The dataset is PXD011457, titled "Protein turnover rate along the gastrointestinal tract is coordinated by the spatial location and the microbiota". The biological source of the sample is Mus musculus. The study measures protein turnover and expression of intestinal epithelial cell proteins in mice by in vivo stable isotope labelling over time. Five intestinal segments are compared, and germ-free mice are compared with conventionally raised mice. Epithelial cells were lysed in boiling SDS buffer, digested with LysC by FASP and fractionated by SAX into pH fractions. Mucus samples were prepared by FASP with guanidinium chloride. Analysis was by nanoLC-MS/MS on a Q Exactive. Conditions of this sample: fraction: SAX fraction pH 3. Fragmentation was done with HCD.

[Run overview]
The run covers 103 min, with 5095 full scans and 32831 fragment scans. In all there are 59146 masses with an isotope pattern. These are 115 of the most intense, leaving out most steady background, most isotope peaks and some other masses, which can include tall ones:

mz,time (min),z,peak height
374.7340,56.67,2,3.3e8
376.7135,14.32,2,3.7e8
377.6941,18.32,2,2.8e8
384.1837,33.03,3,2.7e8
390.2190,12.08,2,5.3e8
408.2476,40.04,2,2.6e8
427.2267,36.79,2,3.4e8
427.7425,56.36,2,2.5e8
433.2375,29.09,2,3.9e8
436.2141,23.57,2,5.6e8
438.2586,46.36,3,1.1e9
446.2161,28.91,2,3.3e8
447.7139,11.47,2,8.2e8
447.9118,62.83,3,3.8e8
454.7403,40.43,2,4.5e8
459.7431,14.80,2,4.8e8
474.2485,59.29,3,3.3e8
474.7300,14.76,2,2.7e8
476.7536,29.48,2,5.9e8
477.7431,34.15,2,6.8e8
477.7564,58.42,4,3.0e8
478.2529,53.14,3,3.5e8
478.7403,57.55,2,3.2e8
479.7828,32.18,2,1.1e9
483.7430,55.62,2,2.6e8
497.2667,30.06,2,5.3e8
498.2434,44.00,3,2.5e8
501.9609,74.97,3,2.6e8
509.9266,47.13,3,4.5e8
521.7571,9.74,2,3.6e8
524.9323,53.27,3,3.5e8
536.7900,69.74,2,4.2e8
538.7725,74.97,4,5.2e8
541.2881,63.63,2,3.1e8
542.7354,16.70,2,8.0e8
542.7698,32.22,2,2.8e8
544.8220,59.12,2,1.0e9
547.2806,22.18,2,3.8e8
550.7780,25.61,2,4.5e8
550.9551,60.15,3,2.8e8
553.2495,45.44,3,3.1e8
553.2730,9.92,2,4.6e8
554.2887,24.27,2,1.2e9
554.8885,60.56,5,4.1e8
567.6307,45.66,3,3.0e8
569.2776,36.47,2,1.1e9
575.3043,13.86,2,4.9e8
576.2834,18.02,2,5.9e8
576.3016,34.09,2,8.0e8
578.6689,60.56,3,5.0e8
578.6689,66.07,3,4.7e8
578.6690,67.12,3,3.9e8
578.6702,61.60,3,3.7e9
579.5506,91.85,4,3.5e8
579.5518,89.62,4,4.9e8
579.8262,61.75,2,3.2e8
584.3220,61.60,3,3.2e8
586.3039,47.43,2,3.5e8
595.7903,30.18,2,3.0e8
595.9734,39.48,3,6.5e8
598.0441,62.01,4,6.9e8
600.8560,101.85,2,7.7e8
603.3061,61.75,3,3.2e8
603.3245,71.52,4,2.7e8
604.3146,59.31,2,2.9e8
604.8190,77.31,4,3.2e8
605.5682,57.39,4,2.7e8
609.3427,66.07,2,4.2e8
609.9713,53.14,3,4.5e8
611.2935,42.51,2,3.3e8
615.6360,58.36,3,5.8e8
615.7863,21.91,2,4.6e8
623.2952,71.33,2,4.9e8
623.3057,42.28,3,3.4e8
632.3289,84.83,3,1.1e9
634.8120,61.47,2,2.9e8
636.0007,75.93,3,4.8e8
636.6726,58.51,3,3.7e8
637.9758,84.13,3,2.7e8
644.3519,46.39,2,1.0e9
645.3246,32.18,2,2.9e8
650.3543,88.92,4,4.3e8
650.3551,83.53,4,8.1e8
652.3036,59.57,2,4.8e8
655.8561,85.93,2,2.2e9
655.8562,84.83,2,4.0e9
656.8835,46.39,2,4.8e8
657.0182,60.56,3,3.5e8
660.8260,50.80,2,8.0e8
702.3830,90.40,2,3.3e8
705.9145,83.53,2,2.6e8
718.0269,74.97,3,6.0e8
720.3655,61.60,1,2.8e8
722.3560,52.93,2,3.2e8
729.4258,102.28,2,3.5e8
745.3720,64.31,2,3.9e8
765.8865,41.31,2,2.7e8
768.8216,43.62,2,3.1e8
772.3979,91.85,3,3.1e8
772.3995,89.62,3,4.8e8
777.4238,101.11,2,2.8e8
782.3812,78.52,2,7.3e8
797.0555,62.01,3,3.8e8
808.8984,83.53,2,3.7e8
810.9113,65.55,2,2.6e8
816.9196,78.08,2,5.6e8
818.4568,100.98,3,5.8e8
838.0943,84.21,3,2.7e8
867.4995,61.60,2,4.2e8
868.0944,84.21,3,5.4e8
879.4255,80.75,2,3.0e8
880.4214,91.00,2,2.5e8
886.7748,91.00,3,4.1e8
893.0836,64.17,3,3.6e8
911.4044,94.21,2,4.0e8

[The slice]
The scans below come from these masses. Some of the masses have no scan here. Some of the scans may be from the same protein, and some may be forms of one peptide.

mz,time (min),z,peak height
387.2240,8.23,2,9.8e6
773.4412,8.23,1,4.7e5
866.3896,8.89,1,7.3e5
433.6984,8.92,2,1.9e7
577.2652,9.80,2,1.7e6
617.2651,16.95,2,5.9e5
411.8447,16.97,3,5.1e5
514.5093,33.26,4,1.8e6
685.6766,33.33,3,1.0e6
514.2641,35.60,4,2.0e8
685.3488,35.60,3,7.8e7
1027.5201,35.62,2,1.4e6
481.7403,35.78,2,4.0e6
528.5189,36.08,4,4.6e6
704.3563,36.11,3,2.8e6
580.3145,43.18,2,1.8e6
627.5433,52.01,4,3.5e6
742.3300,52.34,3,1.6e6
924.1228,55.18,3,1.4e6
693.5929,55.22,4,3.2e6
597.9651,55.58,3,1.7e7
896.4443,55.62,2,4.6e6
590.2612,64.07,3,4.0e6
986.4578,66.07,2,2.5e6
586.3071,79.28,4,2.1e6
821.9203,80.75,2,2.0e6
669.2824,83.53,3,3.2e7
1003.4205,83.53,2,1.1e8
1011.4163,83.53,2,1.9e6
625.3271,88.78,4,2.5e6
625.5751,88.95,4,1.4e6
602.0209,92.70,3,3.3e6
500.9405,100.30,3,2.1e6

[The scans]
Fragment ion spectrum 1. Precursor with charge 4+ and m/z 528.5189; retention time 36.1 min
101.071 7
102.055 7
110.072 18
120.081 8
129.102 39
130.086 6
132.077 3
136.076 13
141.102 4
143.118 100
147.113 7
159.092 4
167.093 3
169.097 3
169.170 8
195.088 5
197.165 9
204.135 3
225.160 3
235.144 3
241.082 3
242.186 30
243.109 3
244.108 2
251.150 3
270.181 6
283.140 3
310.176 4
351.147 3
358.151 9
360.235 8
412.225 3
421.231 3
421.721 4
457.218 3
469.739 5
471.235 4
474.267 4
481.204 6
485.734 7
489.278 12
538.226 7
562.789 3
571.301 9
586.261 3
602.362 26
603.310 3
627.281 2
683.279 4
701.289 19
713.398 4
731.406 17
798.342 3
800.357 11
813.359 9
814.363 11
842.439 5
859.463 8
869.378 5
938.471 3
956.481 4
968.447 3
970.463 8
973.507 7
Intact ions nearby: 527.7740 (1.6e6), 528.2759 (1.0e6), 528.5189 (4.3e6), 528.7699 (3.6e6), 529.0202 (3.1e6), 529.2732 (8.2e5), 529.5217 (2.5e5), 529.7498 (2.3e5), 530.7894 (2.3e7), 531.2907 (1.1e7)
Interpreted peaks:
mz,ion
101.07,Imm-Q
102.06,Imm-E
110.07,Imm-H
129.10,y1-H2O
130.09,y1-NH3
136.08,Imm-Y
141.10,internal PA-CO
143.12,a1
147.11,y1
167.09,internal GH-CO
169.10,internal PA
195.09,internal GH
204.14,y2
242.19,a2
243.11,internal NQ
251.15,internal HL
270.18,b2
283.14,internal PAN
358.15,internal YGH
360.24,y3
421.23,y7-H2O++
421.72,y7-NH3++
457.22,internal VYGH
471.24,internal YGHL
481.20,internal HLDD
485.73,b8++
489.28,y4
562.79,y10-NH3++
571.30,y10++
602.36,y5
713.40,y6-H2O
731.41,y6
842.44,y7-NH3
859.46,y7
956.48,y8-NH3
970.46,b8
973.51,y8
Sequences that fit:
1) [Carbamidomethyl]-IVYGHLDDPANQEIERGK (prob. 70%)

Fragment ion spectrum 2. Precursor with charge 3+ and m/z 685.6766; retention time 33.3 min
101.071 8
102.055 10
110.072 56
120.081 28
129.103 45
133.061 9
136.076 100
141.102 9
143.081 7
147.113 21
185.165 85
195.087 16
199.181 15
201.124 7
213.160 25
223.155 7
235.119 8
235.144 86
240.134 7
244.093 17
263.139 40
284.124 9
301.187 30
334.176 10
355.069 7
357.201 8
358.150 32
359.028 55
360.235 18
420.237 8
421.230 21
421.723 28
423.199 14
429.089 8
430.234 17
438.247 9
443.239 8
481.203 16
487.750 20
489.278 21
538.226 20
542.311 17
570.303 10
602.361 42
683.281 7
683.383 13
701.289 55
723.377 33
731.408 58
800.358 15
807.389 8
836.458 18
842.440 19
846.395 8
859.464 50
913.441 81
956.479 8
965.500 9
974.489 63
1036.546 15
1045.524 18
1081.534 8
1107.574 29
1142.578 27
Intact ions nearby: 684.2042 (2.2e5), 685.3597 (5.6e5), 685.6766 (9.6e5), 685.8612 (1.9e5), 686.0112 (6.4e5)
Interpreted peaks:
mz,ion
101.07,Imm-Q
102.06,Imm-E
110.07,Imm-H
129.10,y1-H2O
136.08,Imm-Y
147.11,y1
185.17,a2
195.09,internal GH
213.16,b2
235.14,internal VY-CO
244.09,internal N[Deamidated]Q
263.14,internal VY
284.12,internal DPA
357.20,y6-H2O++
358.15,internal YGH
360.24,y3
421.23,y7-H2O++
421.72,y7-NH3++
423.20,internal GHLD
430.23,y7++
481.20,internal HLDD
487.75,y8++
489.28,y4
542.31,a5
570.30,b5
602.36,y5
683.38,b6
731.41,y6
842.44,y7-NH3
859.46,y7
913.44,b8
956.48,y8-H2O
974.49,y8
1045.52,y9
1081.53,b10
1142.58,y10
Sequences that fit:
1) IVYGHLDDPAN[Deamidated]QEIERGK (prob. 99%)

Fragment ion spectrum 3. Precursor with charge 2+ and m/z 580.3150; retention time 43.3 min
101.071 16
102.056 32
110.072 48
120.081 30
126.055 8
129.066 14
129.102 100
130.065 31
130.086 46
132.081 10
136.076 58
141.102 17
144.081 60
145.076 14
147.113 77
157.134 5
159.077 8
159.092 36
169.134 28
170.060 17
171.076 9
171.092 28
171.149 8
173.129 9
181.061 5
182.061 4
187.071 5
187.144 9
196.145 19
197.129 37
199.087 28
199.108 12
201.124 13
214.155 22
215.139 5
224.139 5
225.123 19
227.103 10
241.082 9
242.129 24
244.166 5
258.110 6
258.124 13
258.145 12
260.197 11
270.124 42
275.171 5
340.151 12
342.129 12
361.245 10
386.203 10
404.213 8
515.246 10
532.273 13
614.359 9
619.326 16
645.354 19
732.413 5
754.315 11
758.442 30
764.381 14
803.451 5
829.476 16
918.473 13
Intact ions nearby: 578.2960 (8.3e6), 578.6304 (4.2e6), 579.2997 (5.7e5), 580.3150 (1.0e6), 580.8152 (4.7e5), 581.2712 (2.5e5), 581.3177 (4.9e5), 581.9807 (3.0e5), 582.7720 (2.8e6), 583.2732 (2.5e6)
Interpreted peaks:
mz,ion
101.07,a1
102.06,Imm-E
129.10,y1-H2O
130.09,y1-NH3
147.11,y1
214.16,a2
224.14,b2-H2O
225.12,b2-NH3
260.20,y2
340.15,b3-NH3
361.25,y3
619.33,y5
732.41,y6
803.45,y7
918.47,y8
Sequences that fit:
1) QLDAIEETIK (prob. 99%)

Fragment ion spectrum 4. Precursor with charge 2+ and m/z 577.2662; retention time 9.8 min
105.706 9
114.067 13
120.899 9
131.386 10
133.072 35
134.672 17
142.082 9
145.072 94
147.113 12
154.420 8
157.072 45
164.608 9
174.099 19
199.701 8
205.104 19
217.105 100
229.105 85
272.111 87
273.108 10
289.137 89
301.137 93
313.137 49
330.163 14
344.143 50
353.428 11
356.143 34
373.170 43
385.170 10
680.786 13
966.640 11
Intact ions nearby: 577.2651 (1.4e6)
Interpreted peaks: nothing assigned
Sequences that fit: none found

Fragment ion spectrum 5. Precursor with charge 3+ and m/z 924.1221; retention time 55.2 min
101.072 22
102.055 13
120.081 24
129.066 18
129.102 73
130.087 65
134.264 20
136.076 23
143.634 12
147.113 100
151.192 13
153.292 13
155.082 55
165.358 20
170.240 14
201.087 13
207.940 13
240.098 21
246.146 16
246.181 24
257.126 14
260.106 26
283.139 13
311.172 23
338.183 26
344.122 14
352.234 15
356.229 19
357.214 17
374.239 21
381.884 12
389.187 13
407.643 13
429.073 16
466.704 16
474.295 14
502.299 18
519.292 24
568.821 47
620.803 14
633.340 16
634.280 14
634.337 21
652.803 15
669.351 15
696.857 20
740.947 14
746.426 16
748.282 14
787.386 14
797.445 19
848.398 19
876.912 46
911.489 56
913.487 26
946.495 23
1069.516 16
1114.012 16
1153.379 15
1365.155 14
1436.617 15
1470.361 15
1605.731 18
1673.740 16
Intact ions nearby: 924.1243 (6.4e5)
Interpreted peaks:
mz,ion
101.07,a2
102.06,Imm-E
129.07,b2
129.10,y1-H2O
130.09,y1-NH3
147.11,y1
246.18,y2
283.14,b4
311.17,internal PGVG
344.12,internal GNGD
356.23,y3-H2O
357.21,y3-NH3
374.24,y3
502.30,y4
633.34,y5
669.35,b7
696.86,b15++
746.43,y6
797.45,b8
911.49,b9
946.50,y8
1605.73,b17-NH3
Sequences that fit:
1) AGPGMVRKNPGVGNGDDEAAELMQQVK at M+2 (prob. 85%)
2) AGPGMVRKNPGVGN[Deamidated]GDDEAAELMQQVK at M+1 (prob. 15%)
The extra dalton could be deamidation or an isotope peak.

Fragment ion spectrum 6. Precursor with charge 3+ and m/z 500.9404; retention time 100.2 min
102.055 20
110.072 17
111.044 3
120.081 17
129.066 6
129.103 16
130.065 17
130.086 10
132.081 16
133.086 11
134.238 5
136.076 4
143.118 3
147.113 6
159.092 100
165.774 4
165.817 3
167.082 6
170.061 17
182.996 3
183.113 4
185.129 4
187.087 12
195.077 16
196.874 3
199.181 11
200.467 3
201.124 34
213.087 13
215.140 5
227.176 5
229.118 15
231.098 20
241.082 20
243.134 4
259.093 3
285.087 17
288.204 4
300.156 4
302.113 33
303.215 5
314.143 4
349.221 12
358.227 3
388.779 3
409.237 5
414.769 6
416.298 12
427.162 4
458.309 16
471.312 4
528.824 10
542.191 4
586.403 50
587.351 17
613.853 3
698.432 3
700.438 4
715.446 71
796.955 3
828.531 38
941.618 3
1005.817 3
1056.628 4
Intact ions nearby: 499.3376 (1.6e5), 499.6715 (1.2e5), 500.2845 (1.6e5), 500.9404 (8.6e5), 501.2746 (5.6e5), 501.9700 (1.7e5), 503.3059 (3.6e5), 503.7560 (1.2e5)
Interpreted peaks:
mz,ion
102.06,a1
129.10,y1-H2O
130.09,y1-NH3
147.11,y1
159.09,Imm-W
199.18,internal II-CO
201.12,internal DI-CO
215.14,internal IE-CO
227.18,internal II
229.12,internal DI
231.10,a2
241.08,b2-H2O
243.13,internal IE
259.09,b2
300.16,internal IEG
302.11,internal WD
303.22,y2
349.22,y6-H2O++
358.23,y6++
414.77,y7++
416.30,y3
427.16,b3-H2O
471.31,y8++
528.82,y9++
542.19,b4-H2O
586.40,y5
715.45,y6
828.53,y7
941.62,y8
Sequences that fit:
1) EEWDIIEGLIRK (prob. 99%)

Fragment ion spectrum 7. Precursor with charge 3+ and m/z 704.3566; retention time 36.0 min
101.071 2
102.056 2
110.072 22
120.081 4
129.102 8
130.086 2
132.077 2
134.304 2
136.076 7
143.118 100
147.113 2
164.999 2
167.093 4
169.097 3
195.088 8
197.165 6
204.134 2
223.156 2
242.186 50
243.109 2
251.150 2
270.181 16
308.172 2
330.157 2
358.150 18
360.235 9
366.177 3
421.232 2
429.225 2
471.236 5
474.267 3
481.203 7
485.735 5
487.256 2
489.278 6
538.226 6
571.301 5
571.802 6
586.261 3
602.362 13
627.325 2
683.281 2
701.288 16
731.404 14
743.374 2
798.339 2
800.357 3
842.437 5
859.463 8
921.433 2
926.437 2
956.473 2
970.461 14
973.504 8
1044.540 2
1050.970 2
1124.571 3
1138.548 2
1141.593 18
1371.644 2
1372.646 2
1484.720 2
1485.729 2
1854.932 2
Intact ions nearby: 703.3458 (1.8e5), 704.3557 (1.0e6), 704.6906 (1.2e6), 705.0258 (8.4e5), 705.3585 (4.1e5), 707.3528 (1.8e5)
Against scan 2, this peptide measures about 56.04 Da heavier. Recurring here: scan 2's y1, y3, y4, y5, y6 and y7.
Interpreted peaks:
mz,ion
101.07,Imm-Q
102.06,Imm-E
110.07,Imm-H
129.10,y1-H2O
130.09,y1-NH3
136.08,Imm-Y
143.12,a1
147.11,y1
167.09,internal GH-CO
169.10,internal PA
195.09,internal GH
204.13,y2
223.16,internal HL-CO
242.19,a2
243.11,internal NQ
251.15,internal HL
270.18,b2
308.17,internal GHL
358.15,internal YGH
360.24,y3
366.18,internal HLD
421.23,y7-H2O++
471.24,internal YGHL
481.20,internal HLDD
485.74,b8++
487.26,y8++
489.28,y4
571.30,y10++
571.80,y10++ M+1
602.36,y5
627.33,b5
731.40,y6
842.44,y7-NH3
859.46,y7
921.43,y16++
956.47,y8-NH3
970.46,b8
973.50,y8
1044.54,y9
1124.57,y10-NH3
1138.55,b10
1141.59,y10
1371.64,y12
1372.65,y12 M+1
1484.72,y13
1485.73,y13 M+1
Sequences that fit:
1) [Carbamidomethyl]-IVYGHLDDPANQEIERGK (prob. 70%)

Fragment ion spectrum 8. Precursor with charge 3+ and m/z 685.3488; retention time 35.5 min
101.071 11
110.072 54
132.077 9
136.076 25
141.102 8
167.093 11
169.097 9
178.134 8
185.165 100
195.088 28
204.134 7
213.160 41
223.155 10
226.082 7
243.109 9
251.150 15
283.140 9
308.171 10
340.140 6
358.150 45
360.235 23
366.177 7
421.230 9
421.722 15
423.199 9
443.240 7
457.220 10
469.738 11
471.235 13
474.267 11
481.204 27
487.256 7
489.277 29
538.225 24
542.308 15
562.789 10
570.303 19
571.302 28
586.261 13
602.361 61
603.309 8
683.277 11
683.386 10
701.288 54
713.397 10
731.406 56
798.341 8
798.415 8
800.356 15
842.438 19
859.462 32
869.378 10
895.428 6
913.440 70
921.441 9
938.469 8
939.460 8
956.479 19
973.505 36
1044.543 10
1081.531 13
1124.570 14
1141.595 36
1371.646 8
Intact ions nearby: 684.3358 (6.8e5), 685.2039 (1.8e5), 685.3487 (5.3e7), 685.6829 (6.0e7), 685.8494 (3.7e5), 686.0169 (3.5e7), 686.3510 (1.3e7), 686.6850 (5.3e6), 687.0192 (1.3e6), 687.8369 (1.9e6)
Relative to scan 2, the neutral mass is about 0.98 Da lighter. Recurring here: scan 2's b6, b8, b10, y3, y4, y5, y6 and y7. Shifted by that mass, divided by the ion's charge: that scan's y8 to 973.51, y8++ to 487.26, y9 to 1044.54, y10 to 1141.60.
Interpreted peaks:
mz,ion
101.07,Imm-Q
110.07,Imm-H
136.08,Imm-Y
141.10,internal PA-CO
167.09,internal GH-CO
169.10,internal PA
185.17,a2
195.09,internal GH
204.13,y2
213.16,b2
223.16,internal HL-CO
243.11,internal NQ
251.15,internal HL
283.14,internal PAN
308.17,internal GHL
358.15,internal YGH
360.24,y3
366.18,internal HLD
421.23,y7-H2O++
421.72,y7-NH3++
423.20,internal GHLD
457.22,b8++
471.24,internal YGHL
481.20,internal HLDD
487.26,y8++
489.28,y4
542.31,a5
562.79,y10-NH3++
570.30,b5
571.30,y10++
602.36,y5
683.39,b6
713.40,y6-H2O
731.41,y6
798.42,b7
842.44,y7-NH3
859.46,y7
895.43,b8-H2O
913.44,b8
921.44,y16++
956.48,y8-NH3
973.51,y8
1044.54,y9
1081.53,b10
1124.57,y10-NH3
1141.60,y10
1371.65,y12
Sequences that fit:
1) IVYGHLDDPANQEIERGK (prob. 99%)

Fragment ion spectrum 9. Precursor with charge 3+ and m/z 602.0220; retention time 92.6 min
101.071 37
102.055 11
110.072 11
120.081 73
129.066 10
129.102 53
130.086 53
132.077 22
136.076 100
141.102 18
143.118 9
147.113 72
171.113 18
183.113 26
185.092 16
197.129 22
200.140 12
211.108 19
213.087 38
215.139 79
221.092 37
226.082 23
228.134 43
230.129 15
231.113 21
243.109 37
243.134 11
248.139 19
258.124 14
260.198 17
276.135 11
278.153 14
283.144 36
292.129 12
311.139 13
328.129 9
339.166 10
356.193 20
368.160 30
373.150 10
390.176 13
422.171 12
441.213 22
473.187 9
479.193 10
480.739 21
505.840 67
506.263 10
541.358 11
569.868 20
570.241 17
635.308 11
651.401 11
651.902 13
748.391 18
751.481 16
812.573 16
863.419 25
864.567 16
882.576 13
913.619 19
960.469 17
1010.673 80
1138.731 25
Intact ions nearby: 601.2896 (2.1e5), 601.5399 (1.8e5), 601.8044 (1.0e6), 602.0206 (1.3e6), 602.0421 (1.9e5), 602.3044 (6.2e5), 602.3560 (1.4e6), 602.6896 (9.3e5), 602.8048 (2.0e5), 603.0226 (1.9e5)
Interpreted peaks:
mz,ion
101.07,Imm-Q
120.08,Imm-F
129.07,internal GA
129.10,y1-H2O
130.09,y1-NH3
136.08,Imm-Y
143.12,internal AV-CO
147.11,y1
171.11,internal AV
200.14,a2
211.11,b2-NH3
221.09,internal YG
228.13,b2
243.11,internal NQ
248.14,internal QF-CO
260.20,y2
276.14,internal QF
283.14,internal FY-CO
292.13,internal YGA
311.14,internal FY
339.17,b3-NH3
356.19,b3
368.16,internal FYG
390.18,internal NQF
505.84,y9++
541.36,y10++
569.87,y11++
651.40,y12++
651.90,y12++ M+1
812.57,y7
913.62,y8
1010.67,y9
1138.73,y11
Sequences that fit:
1) INQFYGAPTAVRLLLK (prob. 99%)
Likely co-fragmented peptide: ELPDLEDLMK, 2+, precursor 601.80. Ions: b2 243.13, y2 278.15, y4 506.26, y5 635.31, y6 748.39, y7 863.42, y8 960.47

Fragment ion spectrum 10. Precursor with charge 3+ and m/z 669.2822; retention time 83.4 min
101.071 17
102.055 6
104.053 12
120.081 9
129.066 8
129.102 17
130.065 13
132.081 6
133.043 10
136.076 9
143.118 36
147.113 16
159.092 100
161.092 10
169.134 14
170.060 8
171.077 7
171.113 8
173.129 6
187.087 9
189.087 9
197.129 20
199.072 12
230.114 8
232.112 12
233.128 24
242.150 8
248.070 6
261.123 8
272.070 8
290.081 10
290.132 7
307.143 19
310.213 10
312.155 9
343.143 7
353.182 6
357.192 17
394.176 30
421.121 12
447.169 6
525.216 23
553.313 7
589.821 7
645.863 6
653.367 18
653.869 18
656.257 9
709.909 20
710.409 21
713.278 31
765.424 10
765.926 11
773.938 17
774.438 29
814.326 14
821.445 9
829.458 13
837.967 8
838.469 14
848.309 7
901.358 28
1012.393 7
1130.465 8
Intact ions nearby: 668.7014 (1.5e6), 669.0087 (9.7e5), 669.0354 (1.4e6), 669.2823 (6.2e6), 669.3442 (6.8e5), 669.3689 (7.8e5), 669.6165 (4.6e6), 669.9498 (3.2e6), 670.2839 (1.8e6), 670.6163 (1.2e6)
Interpreted peaks:
mz,ion
101.07,Imm-Q
102.06,Imm-E
104.05,Imm-M
129.10,y1-H2O
133.04,Imm-C(cam)
143.12,a2
147.11,y1
159.09,Imm-W
171.11,b2
307.14,y2
357.19,b3
394.18,y3
421.12,internal MEC[Carbamidomethyl]
447.17,internal WME
525.22,y4
656.26,y5
713.28,y6
814.33,y7
901.36,y8
1012.39,y9-NH3
1130.47,y10
Sequences that fit:
1) GLWMEC[Carbamidomethyl]VTQSTGMMSC[Carbamidomethyl]K (prob. 99%)

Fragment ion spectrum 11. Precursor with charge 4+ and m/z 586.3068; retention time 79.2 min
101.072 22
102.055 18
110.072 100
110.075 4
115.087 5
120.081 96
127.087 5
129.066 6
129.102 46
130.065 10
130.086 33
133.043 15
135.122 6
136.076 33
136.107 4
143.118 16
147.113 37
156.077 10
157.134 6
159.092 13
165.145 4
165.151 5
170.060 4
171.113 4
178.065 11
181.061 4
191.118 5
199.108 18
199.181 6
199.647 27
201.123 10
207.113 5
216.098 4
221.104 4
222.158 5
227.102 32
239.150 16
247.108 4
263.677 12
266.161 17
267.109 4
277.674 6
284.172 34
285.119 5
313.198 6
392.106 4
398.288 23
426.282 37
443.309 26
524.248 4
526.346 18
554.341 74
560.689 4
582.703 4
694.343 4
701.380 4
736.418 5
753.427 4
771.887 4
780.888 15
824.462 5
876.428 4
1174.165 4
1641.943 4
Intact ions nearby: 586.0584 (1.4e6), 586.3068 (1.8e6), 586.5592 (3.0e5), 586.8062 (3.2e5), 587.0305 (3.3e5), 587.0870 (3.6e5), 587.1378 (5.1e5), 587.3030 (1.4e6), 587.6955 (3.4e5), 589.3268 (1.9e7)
Interpreted peaks:
mz,ion
101.07,Imm-Q
102.06,Imm-E
110.07,Imm-H
120.08,b2-NH3++
129.10,y1-H2O
130.09,y1-NH3
133.04,Imm-C(cam)
143.12,internal GL-CO
147.11,y1
171.11,internal GL
199.11,internal PE-CO
207.11,y3++
227.10,internal PE
239.15,b2-NH3
266.16,y2-H2O
267.11,internal EH
277.67,b5++
284.17,y2
313.20,b3
392.11,internal C[Carbamidomethyl]C[Carbamidomethyl]A
398.29,a4
426.28,b4
524.25,y4-NH3
526.35,a5
554.34,b5
771.89,y12-H2O++
780.89,y12++
Sequences that fit:
1) VRGLQPEC[Carbamidomethyl]C[Carbamidomethyl]AVFRLLQEHK at M+2 (prob. 90%)

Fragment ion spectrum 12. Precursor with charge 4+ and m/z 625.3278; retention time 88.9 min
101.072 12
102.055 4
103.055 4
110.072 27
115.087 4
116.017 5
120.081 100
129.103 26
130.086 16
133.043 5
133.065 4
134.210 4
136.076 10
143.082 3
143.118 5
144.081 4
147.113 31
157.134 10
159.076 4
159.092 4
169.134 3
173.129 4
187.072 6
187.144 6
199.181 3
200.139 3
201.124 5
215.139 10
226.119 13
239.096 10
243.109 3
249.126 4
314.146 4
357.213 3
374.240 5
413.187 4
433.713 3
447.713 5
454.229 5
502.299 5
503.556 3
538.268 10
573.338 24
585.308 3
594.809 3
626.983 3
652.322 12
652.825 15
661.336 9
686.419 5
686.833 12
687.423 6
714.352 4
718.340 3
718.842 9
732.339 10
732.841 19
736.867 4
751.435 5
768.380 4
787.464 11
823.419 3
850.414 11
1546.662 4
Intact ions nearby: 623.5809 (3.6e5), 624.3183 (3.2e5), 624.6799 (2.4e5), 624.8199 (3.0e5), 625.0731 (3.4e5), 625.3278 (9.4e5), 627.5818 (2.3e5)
Interpreted peaks:
mz,ion
101.07,Imm-Q
102.06,Imm-E
110.07,Imm-H
120.08,Imm-F
129.10,y1-H2O
130.09,y1-NH3
133.04,Imm-C(cam)
147.11,y1
159.08,a2
187.07,b2
187.14,internal TL-CO
215.14,internal TL
226.12,internal PQ
243.11,internal QN
249.13,internal FT
314.15,internal AQN
357.21,y3-NH3
374.24,y3
454.23,internal PQLD
502.30,y4
538.27,b9++
573.34,y5
594.81,b10++
652.32,b11++
652.83,b11++ M+1
686.42,y6
687.42,y6 M+1
732.34,b12++
732.84,b12++ M+1
787.46,y7
850.41,b7
Sequences that fit:
1) ADLEQRHPQLDC[Carbamidomethyl]VFTLAQNLK at M+2 (prob. 90%)

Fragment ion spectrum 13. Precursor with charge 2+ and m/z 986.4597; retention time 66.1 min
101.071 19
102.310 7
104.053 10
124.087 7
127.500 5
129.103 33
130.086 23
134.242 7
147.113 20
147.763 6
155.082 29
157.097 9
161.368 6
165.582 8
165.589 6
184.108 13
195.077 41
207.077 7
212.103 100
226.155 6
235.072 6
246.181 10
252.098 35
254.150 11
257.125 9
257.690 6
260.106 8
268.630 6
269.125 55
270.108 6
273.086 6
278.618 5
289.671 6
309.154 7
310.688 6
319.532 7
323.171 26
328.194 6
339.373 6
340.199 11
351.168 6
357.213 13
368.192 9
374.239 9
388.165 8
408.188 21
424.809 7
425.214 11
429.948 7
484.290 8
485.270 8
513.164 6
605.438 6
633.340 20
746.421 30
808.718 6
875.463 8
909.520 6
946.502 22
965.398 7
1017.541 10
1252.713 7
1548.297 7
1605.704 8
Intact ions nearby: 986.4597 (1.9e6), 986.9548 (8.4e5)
Interpreted peaks:
mz,ion
101.07,Imm-Q
104.05,Imm-M
129.10,y1-H2O
130.09,y1-NH3
147.11,y1
155.08,internal PG
157.10,internal GV
184.11,a2
195.08,b2-NH3
212.10,b2
246.18,y2
252.10,b3-NH3
254.15,internal PGV
257.13,internal QQ
260.11,internal MQ
269.13,b3
340.20,a4
351.17,b4-NH3
357.21,y3-NH3
368.19,b4
374.24,y3
388.17,internal MQQ
408.19,b5-NH3
425.21,b5
484.29,y4-H2O
485.27,y4-NH3
633.34,y5
746.42,y6
875.46,y7
946.50,y8
1017.54,y9
Sequences that fit:
1) NPGVGNGDDEAAELMQQVK (prob. 99%)

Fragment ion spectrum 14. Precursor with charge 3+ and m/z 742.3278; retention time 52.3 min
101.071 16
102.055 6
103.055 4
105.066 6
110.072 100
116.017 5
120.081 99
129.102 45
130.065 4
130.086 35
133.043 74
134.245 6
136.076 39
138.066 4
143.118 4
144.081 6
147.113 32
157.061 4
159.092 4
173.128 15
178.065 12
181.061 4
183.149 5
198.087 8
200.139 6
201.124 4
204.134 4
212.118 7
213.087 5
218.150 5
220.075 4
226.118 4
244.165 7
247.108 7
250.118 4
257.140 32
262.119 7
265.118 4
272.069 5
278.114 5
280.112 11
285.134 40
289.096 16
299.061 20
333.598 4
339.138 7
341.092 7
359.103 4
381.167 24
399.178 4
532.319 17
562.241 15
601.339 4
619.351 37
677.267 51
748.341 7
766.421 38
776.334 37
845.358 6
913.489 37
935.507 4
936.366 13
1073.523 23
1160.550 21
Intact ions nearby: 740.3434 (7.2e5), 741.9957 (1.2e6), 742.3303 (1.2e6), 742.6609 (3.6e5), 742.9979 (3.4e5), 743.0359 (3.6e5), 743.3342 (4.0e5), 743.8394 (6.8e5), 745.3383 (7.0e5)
Interpreted peaks:
mz,ion
101.07,Imm-Q
110.07,Imm-H
120.08,Imm-F
129.10,y1-H2O
130.09,y1-NH3
133.04,Imm-C(cam)
136.08,Imm-Y
147.11,y1
200.14,y2-H2O
201.12,y2-NH3
218.15,y2
250.12,internal NY-CO
257.14,a2
262.12,internal FN
278.11,internal NY
285.13,b2
289.10,internal C[Carbamidomethyl]Q
339.14,b5++
381.17,b3-H2O
399.18,b3
532.32,y5
562.24,b4
601.34,y6-H2O
619.35,y6
677.27,b5
748.34,a6
766.42,y7
776.33,b6
913.49,y8
936.37,b7
1073.52,y9
1160.55,y10
Sequences that fit:
1) HFNYDVC[Carbamidomethyl]QSC[Carbamidomethyl]FFSGRTAK at M+1 (prob. 99%)

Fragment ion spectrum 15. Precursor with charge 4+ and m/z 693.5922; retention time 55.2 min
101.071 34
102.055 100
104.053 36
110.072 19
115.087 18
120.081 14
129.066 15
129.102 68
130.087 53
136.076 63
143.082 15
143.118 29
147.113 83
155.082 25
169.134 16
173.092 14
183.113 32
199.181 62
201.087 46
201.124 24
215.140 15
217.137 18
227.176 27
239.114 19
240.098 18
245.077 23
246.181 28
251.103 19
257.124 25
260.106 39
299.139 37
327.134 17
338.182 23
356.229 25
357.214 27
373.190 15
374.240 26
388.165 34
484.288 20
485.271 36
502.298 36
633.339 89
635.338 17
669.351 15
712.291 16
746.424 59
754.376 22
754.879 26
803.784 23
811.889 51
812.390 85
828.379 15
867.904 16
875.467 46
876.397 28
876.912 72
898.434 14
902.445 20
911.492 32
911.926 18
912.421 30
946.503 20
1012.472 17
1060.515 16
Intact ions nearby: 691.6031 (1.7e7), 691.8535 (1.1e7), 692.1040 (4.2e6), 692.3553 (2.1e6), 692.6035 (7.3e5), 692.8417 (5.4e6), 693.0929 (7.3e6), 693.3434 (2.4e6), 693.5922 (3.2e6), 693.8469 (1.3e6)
Interpreted peaks:
mz,ion
101.07,a2
102.06,Imm-E
104.05,Imm-M
115.09,internal AA-CO
129.07,b2
129.10,y1-H2O
130.09,y1-NH3
143.08,internal AA
147.11,y1
155.08,internal GP
173.09,internal EA-CO
201.09,internal EA
245.08,internal DE
246.18,y2
257.12,internal QQ
260.11,internal MQ
356.23,y3-H2O
357.21,y3-NH3
373.19,internal LMQ
374.24,y3
388.17,internal MQQ
484.29,y4-H2O
485.27,y4-NH3
502.30,y4
633.34,y5
669.35,b7
746.42,y6
867.90,b18-H2O++
875.47,y7
911.49,b9
912.42,b19++
946.50,y8
Sequences that fit:
1) AGPGMVRKNPGVGN[Deamidated]GDDEAAELMQQVK at M+2 (prob. 55%)
2) AGPGMVRKNPGVGNGDDEAAELMQQVK at M+3 (prob. 35%)
The extra dalton could be deamidation or an isotope peak.

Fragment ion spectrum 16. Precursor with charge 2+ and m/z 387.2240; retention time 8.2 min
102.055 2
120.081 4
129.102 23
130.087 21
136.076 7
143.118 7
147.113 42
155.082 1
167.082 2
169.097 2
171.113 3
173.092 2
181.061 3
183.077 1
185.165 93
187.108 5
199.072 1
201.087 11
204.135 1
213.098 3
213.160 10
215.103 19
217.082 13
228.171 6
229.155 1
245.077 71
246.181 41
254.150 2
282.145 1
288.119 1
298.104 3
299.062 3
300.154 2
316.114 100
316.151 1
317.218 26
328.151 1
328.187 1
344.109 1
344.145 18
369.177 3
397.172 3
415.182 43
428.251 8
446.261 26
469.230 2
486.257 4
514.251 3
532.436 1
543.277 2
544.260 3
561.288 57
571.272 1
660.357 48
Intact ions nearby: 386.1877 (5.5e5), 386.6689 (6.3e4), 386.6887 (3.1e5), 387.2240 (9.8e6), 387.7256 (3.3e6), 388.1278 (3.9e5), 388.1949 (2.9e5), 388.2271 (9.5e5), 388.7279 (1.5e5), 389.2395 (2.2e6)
Interpreted peaks:
mz,ion
102.06,Imm-E
129.10,y1-H2O
130.09,y1-NH3
143.12,internal AV-CO
147.11,y1
171.11,internal AV
173.09,internal EA-CO
183.08,internal EA-H2O
185.17,a2
187.11,internal VD-CO
201.09,internal EA
213.16,b2
215.10,internal VD
217.08,internal DE-CO
228.17,y2-H2O
229.16,y2-NH3
245.08,internal DE
246.18,y2
282.15,internal EAV-H2O
298.10,internal DEA-H2O
300.15,internal EAV
316.11,internal DEA
317.22,y3
328.19,b3
344.15,internal VDE
415.18,internal VDEA
428.25,y4-H2O
446.26,y4
543.28,y5-H2O
544.26,y5-NH3
561.29,y5
660.36,y6
Sequences that fit:
1) IVDEAVK (prob. 99%)

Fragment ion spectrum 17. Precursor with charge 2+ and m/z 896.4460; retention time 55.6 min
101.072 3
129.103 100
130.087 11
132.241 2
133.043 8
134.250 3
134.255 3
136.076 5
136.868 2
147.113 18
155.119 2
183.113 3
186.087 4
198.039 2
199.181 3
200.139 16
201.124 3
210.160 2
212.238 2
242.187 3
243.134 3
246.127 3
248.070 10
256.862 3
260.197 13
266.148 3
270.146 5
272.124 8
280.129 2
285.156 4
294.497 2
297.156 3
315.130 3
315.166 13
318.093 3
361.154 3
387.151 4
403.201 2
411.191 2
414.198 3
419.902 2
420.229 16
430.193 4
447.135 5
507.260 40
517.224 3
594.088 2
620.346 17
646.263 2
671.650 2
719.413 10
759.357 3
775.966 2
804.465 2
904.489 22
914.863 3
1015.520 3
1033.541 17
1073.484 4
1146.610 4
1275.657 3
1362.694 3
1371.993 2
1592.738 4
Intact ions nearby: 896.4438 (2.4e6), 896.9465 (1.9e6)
Interpreted peaks:
mz,ion
101.07,Imm-Q
129.10,y1-H2O
130.09,y1-NH3
133.04,Imm-C(cam)
147.11,y1
183.11,b2-NH3
186.09,internal GQ
200.14,b2
201.12,internal IS
242.19,y2-H2O
243.13,internal EL
248.07,internal SC[Carbamidomethyl]
260.20,y2
285.16,internal GQV
297.16,b3-H2O
315.13,internal EGQ
315.17,b3
318.09,internal DDS
361.15,internal ISC[Carbamidomethyl]
403.20,y3-NH3
414.20,internal EGQV
420.23,y3
430.19,b4
447.14,internal DDSE
507.26,y4
517.22,b5
620.35,y5
646.26,b6
719.41,y6
759.36,b7
904.49,y8
1015.52,y9-H2O
1033.54,y9
1073.48,b10
1146.61,y10
1275.66,y11
1362.69,y12
1592.74,y14
Sequences that fit:
1) AKDDSELEGQVISC[Carbamidomethyl]LK (prob. 99%)

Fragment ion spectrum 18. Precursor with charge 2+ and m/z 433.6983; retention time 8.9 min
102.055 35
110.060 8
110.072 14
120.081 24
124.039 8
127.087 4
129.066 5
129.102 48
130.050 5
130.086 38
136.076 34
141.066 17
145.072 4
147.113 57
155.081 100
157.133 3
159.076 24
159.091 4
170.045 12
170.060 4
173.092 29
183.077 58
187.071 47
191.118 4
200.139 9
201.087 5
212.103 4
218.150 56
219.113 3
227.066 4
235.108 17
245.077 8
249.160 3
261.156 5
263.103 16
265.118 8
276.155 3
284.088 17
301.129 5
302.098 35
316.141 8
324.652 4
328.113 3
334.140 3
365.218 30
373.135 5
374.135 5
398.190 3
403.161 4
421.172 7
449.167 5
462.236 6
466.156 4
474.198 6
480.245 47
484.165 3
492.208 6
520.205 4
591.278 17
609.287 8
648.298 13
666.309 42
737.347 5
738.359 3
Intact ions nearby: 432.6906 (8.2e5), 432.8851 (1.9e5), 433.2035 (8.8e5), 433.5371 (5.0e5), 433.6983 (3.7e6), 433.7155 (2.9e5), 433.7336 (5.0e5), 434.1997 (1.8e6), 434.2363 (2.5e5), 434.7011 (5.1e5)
Interpreted peaks:
mz,ion
102.06,a1
120.08,Imm-F
129.07,internal AG
129.10,y1-H2O
130.09,y1-NH3
147.11,y1
159.08,internal GE-CO
173.09,a2
183.08,b2-H2O
187.07,internal GE
191.12,internal FA-CO
200.14,y2-H2O
201.09,b2
218.15,y2
219.11,internal FA
227.07,internal ED-H2O
235.11,internal DF-CO
245.08,internal ED
263.10,internal DF
284.09,internal GED-H2O
302.10,internal GED
324.65,y6-H2O++
334.14,internal DFA
365.22,y3
373.14,internal AGED
449.17,internal GEDF
462.24,y4-H2O
480.25,y4
484.17,b5-H2O
591.28,y5-H2O
609.29,y5
648.30,y6-H2O
666.31,y6
737.35,y7
Sequences that fit:
1) EAGEDFAK (prob. 99%)

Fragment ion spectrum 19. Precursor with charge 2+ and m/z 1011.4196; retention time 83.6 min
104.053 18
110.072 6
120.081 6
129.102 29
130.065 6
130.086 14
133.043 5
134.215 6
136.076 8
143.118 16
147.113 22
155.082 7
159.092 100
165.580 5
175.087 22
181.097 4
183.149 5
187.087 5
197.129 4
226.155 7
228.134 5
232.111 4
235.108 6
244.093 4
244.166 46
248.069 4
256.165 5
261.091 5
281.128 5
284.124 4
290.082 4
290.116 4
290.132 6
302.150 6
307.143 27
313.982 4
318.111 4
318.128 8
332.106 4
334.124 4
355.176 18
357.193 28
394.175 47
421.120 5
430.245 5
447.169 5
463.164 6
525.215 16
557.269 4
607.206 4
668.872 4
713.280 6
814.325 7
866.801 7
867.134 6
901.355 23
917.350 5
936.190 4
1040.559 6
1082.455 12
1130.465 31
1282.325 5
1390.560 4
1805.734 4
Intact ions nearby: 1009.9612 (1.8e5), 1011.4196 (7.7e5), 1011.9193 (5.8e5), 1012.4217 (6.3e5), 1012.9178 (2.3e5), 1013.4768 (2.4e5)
Against scan 10, this peptide measures about 16.00 Da heavier. Recurring here: scan 10's y1, y2, y3, y4, y6, y7, y8 and y10.
Interpreted peaks:
mz,ion
104.05,Imm-M
129.10,y1-H2O
130.09,y1-NH3
133.04,Imm-C(cam)
143.12,a2
147.11,y1
159.09,Imm-W
248.07,internal SC[Carbamidomethyl]
290.08,internal EC[Carbamidomethyl]
290.12,y2-NH3
307.14,y2
334.12,internal WM[Oxidation]
357.19,b3
394.18,y3
463.16,internal WM[Oxidation]E
525.22,y4
713.28,y6
814.33,y7
901.36,y8
917.35,y15-H2O++
1130.47,y10
Sequences that fit:
1) GLWM[Oxidation]EC[Carbamidomethyl]VTQSTGMMSC[Carbamidomethyl]K (prob. 99%)

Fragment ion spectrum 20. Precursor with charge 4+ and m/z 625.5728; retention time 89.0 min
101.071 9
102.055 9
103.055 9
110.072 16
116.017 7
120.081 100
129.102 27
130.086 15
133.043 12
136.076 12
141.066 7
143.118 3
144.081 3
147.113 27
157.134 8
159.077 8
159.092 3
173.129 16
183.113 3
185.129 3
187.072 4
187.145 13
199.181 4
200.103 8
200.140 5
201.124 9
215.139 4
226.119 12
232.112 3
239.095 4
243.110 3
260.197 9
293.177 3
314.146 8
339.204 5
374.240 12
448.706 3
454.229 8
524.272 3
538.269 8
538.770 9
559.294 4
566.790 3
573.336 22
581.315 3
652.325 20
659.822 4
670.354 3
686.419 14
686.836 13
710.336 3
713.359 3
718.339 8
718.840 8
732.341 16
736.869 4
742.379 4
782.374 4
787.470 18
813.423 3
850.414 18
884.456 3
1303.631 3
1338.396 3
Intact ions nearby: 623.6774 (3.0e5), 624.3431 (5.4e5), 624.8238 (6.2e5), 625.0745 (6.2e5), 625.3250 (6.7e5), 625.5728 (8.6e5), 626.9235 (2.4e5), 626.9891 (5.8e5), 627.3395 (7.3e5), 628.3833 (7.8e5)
Interpreted peaks:
mz,ion
101.07,Imm-Q
102.06,Imm-E
110.07,Imm-H
120.08,Imm-F
129.10,y1-H2O
130.09,y1-NH3
133.04,Imm-C(cam)
147.11,y1
157.13,internal LA-CO
159.08,a2
185.13,internal LA
187.07,b2
187.15,internal TL-CO
200.10,internal AQ
215.14,internal TL
226.12,internal PQ
243.11,internal QN
260.20,y2
314.15,internal AQN
339.20,internal PQL
374.24,y3
454.23,internal PQLD
538.27,b9++
538.77,b9++ M+1
573.34,y5
652.33,b11++
686.42,y6
713.36,b6
732.34,b12++
787.47,y7
850.41,b7
1303.63,b11
Sequences that fit:
1) ADLEQRHPQLDC[Carbamidomethyl]VFTLAQNLK at M+3 (prob. 99%)

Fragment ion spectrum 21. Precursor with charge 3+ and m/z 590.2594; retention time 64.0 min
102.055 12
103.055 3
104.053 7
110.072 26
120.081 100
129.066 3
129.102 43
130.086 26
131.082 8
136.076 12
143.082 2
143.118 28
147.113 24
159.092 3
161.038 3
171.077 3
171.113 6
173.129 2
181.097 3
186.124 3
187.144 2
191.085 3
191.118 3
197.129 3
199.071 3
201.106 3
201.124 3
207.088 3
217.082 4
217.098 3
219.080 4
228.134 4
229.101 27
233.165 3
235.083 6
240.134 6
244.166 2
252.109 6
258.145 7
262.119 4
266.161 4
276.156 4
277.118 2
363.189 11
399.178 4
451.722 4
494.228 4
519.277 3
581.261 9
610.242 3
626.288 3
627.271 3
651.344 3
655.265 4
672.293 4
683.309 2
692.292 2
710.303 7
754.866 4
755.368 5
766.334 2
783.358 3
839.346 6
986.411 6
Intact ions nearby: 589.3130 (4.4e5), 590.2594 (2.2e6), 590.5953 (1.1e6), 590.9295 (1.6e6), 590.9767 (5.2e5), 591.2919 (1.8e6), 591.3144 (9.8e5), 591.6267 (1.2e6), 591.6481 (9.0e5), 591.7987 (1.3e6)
Interpreted peaks:
mz,ion
102.06,Imm-E
104.05,Imm-M
110.07,Imm-H
120.08,Imm-F
129.10,y1-H2O
130.09,y1-NH3
147.11,y1
191.09,internal SM-CO
199.07,internal ES-H2O
217.08,internal ES
219.08,internal SM
229.10,a2
252.11,internal NH
258.15,y2-H2O
262.12,internal FN
266.16,internal HK
276.16,y2
277.12,internal FE
363.19,y3
399.18,internal FNH
494.23,y4
581.26,y5
626.29,y10++
627.27,a5
655.27,b5
683.31,y11++
692.29,y6-H2O
710.30,y6
755.37,a6
766.33,b6-NH3
783.36,b6
839.35,y7
986.41,y8
Sequences that fit:
1) C[Pyro-carbamidomethyl]LFNHKFEESMSEK (prob. 65%)

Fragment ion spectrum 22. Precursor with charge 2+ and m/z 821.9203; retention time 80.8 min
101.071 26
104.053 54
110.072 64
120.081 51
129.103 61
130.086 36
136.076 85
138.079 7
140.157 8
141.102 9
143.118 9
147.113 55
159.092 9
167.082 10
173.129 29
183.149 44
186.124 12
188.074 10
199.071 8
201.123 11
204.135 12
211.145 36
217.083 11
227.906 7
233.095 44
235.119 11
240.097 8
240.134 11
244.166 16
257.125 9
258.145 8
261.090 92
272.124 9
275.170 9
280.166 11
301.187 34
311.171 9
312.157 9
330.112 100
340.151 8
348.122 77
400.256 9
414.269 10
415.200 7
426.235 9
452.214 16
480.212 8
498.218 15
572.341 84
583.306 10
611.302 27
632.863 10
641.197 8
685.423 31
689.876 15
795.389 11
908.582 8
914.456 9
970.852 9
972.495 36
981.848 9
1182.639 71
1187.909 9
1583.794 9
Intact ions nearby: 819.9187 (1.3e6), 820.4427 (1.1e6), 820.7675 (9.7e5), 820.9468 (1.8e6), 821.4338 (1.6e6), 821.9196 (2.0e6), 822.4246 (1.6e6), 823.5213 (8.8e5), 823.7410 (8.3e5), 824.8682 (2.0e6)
Interpreted peaks:
mz,ion
101.07,Imm-Q
104.05,Imm-M
129.10,y1-H2O
130.09,y1-NH3
147.11,y1
173.13,internal SL-CO
183.15,internal LP-CO
199.07,internal ES-H2O
201.12,internal SL
211.15,internal LP
217.08,internal ES
233.10,a2
258.15,y2-NH3
261.09,b2
275.17,y2
330.11,b3-H2O
348.12,b3
426.24,internal PSLQ
498.22,internal PLGDD
572.34,y5
583.31,y11-NH3++
611.30,internal PLGDDL
685.42,y6
972.50,y9
1182.64,y11
Sequences that fit:
1) MESLPLGDDLPSLQK (prob. 99%)

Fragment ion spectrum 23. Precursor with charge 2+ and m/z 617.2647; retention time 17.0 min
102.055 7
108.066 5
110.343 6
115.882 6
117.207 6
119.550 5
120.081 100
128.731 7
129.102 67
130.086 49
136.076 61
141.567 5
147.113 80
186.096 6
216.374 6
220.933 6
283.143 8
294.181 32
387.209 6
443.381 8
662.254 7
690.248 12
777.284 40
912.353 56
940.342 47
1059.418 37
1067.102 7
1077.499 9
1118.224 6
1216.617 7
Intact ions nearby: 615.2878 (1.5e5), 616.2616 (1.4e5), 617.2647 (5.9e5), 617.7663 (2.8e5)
Interpreted peaks:
mz,ion
102.06,Imm-E
120.08,Imm-F
129.10,y1-H2O
130.09,y1-NH3
136.08,Imm-Y
147.11,y1
294.18,y2
662.25,a5
690.25,b5
777.28,b6
912.35,a7
940.34,b7
Sequences that fit:
1) DREC[Carbamidomethyl]ESYFK (prob. 99%)

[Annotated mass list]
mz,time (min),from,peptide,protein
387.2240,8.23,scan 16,IVDEAVK,Acss1
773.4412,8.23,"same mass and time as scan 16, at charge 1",IVDEAVK,Acss1
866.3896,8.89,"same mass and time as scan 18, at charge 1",EAGEDFAK,Muc17
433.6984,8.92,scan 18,EAGEDFAK,Muc17
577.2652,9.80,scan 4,unknown,-
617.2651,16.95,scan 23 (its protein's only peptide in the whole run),DREC[Carbamidomethyl]ESYFK,Gzmb (rests on one peptide)
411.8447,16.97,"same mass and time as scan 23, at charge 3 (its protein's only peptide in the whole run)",DREC[Carbamidomethyl]ESYFK,Gzmb (rests on one peptide)
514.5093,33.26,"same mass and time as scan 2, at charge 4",IVYGHLDDPAN[Deamidated]QEIERGK,Aco2
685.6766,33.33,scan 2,IVYGHLDDPAN[Deamidated]QEIERGK,Aco2
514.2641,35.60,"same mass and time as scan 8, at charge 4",IVYGHLDDPANQEIERGK,Aco2
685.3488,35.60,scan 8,IVYGHLDDPANQEIERGK,Aco2
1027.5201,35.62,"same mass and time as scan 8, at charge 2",IVYGHLDDPANQEIERGK,Aco2
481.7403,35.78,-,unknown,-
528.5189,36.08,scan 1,[Carbamidomethyl]-IVYGHLDDPANQEIERGK (uncertain),"Aco2, if the peptide is right"
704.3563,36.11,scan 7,[Carbamidomethyl]-IVYGHLDDPANQEIERGK (uncertain),"Aco2, if the peptide is right"
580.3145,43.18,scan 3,QLDAIEETIK,Utrn
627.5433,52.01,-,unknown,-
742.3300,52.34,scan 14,HFNYDVC[Carbamidomethyl]QSC[Carbamidomethyl]FFSGRTAK at M+1,Utrn
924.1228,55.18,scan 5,AGPGMVRKNPGVGNGDDEAAELMQQVK at M+2,Mapre1
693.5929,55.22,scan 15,AGPGMVRKNPGVGN[Deamidated]GDDEAAELMQQVK at M+2 (uncertain),Mapre1
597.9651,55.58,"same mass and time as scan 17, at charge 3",AKDDSELEGQVISC[Carbamidomethyl]LK,Glg1
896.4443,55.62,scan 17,AKDDSELEGQVISC[Carbamidomethyl]LK,Glg1
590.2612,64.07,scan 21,C[Pyro-carbamidomethyl]LFNHKFEESMSEK (uncertain),"Glg1, if the peptide is right"
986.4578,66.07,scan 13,NPGVGNGDDEAAELMQQVK,Mapre1
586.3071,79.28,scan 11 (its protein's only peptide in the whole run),VRGLQPEC[Carbamidomethyl]C[Carbamidomethyl]AVFRLLQEHK at M+2,Raf1 (rests on one peptide)
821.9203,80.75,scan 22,MESLPLGDDLPSLQK,Utrn
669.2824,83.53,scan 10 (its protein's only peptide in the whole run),GLWMEC[Carbamidomethyl]VTQSTGMMSC[Carbamidomethyl]K,Cldn7 (rests on one peptide)
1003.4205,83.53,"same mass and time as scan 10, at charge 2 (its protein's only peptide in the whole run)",GLWMEC[Carbamidomethyl]VTQSTGMMSC[Carbamidomethyl]K,Cldn7 (rests on one peptide)
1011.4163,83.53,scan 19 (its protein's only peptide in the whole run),GLWM[Oxidation]EC[Carbamidomethyl]VTQSTGMMSC[Carbamidomethyl]K,Cldn7 (rests on one peptide)
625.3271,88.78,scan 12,ADLEQRHPQLDC[Carbamidomethyl]VFTLAQNLK at M+2,Utrn
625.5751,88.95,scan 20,ADLEQRHPQLDC[Carbamidomethyl]VFTLAQNLK at M+3,Utrn
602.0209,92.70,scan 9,INQFYGAPTAVRLLLK,Acss1
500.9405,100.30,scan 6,EEWDIIEGLIRK,Decr1

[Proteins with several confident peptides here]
- Scans 3, 12, 14, 20 and 22: 4 peptides of Utrophin (Utrn, E9Q6R7). These scans cover residues 444-458, 806-815, 2272-2292 and 3086-3103 of its 3430 residues.
- Scans 5, 13 and 15: 2 peptides of Microtubule-associated protein RP/EB family member 1 (Mapre1, Q61166). These scans cover residues 175-201 of its 268 residues.
- Scans 9 and 16: 2 peptides of Acetyl-coenzyme A synthetase 2-like, mitochondrial (Acss1, Q99NB1). These scans cover residues 227-233 and 374-389 of its 682 residues.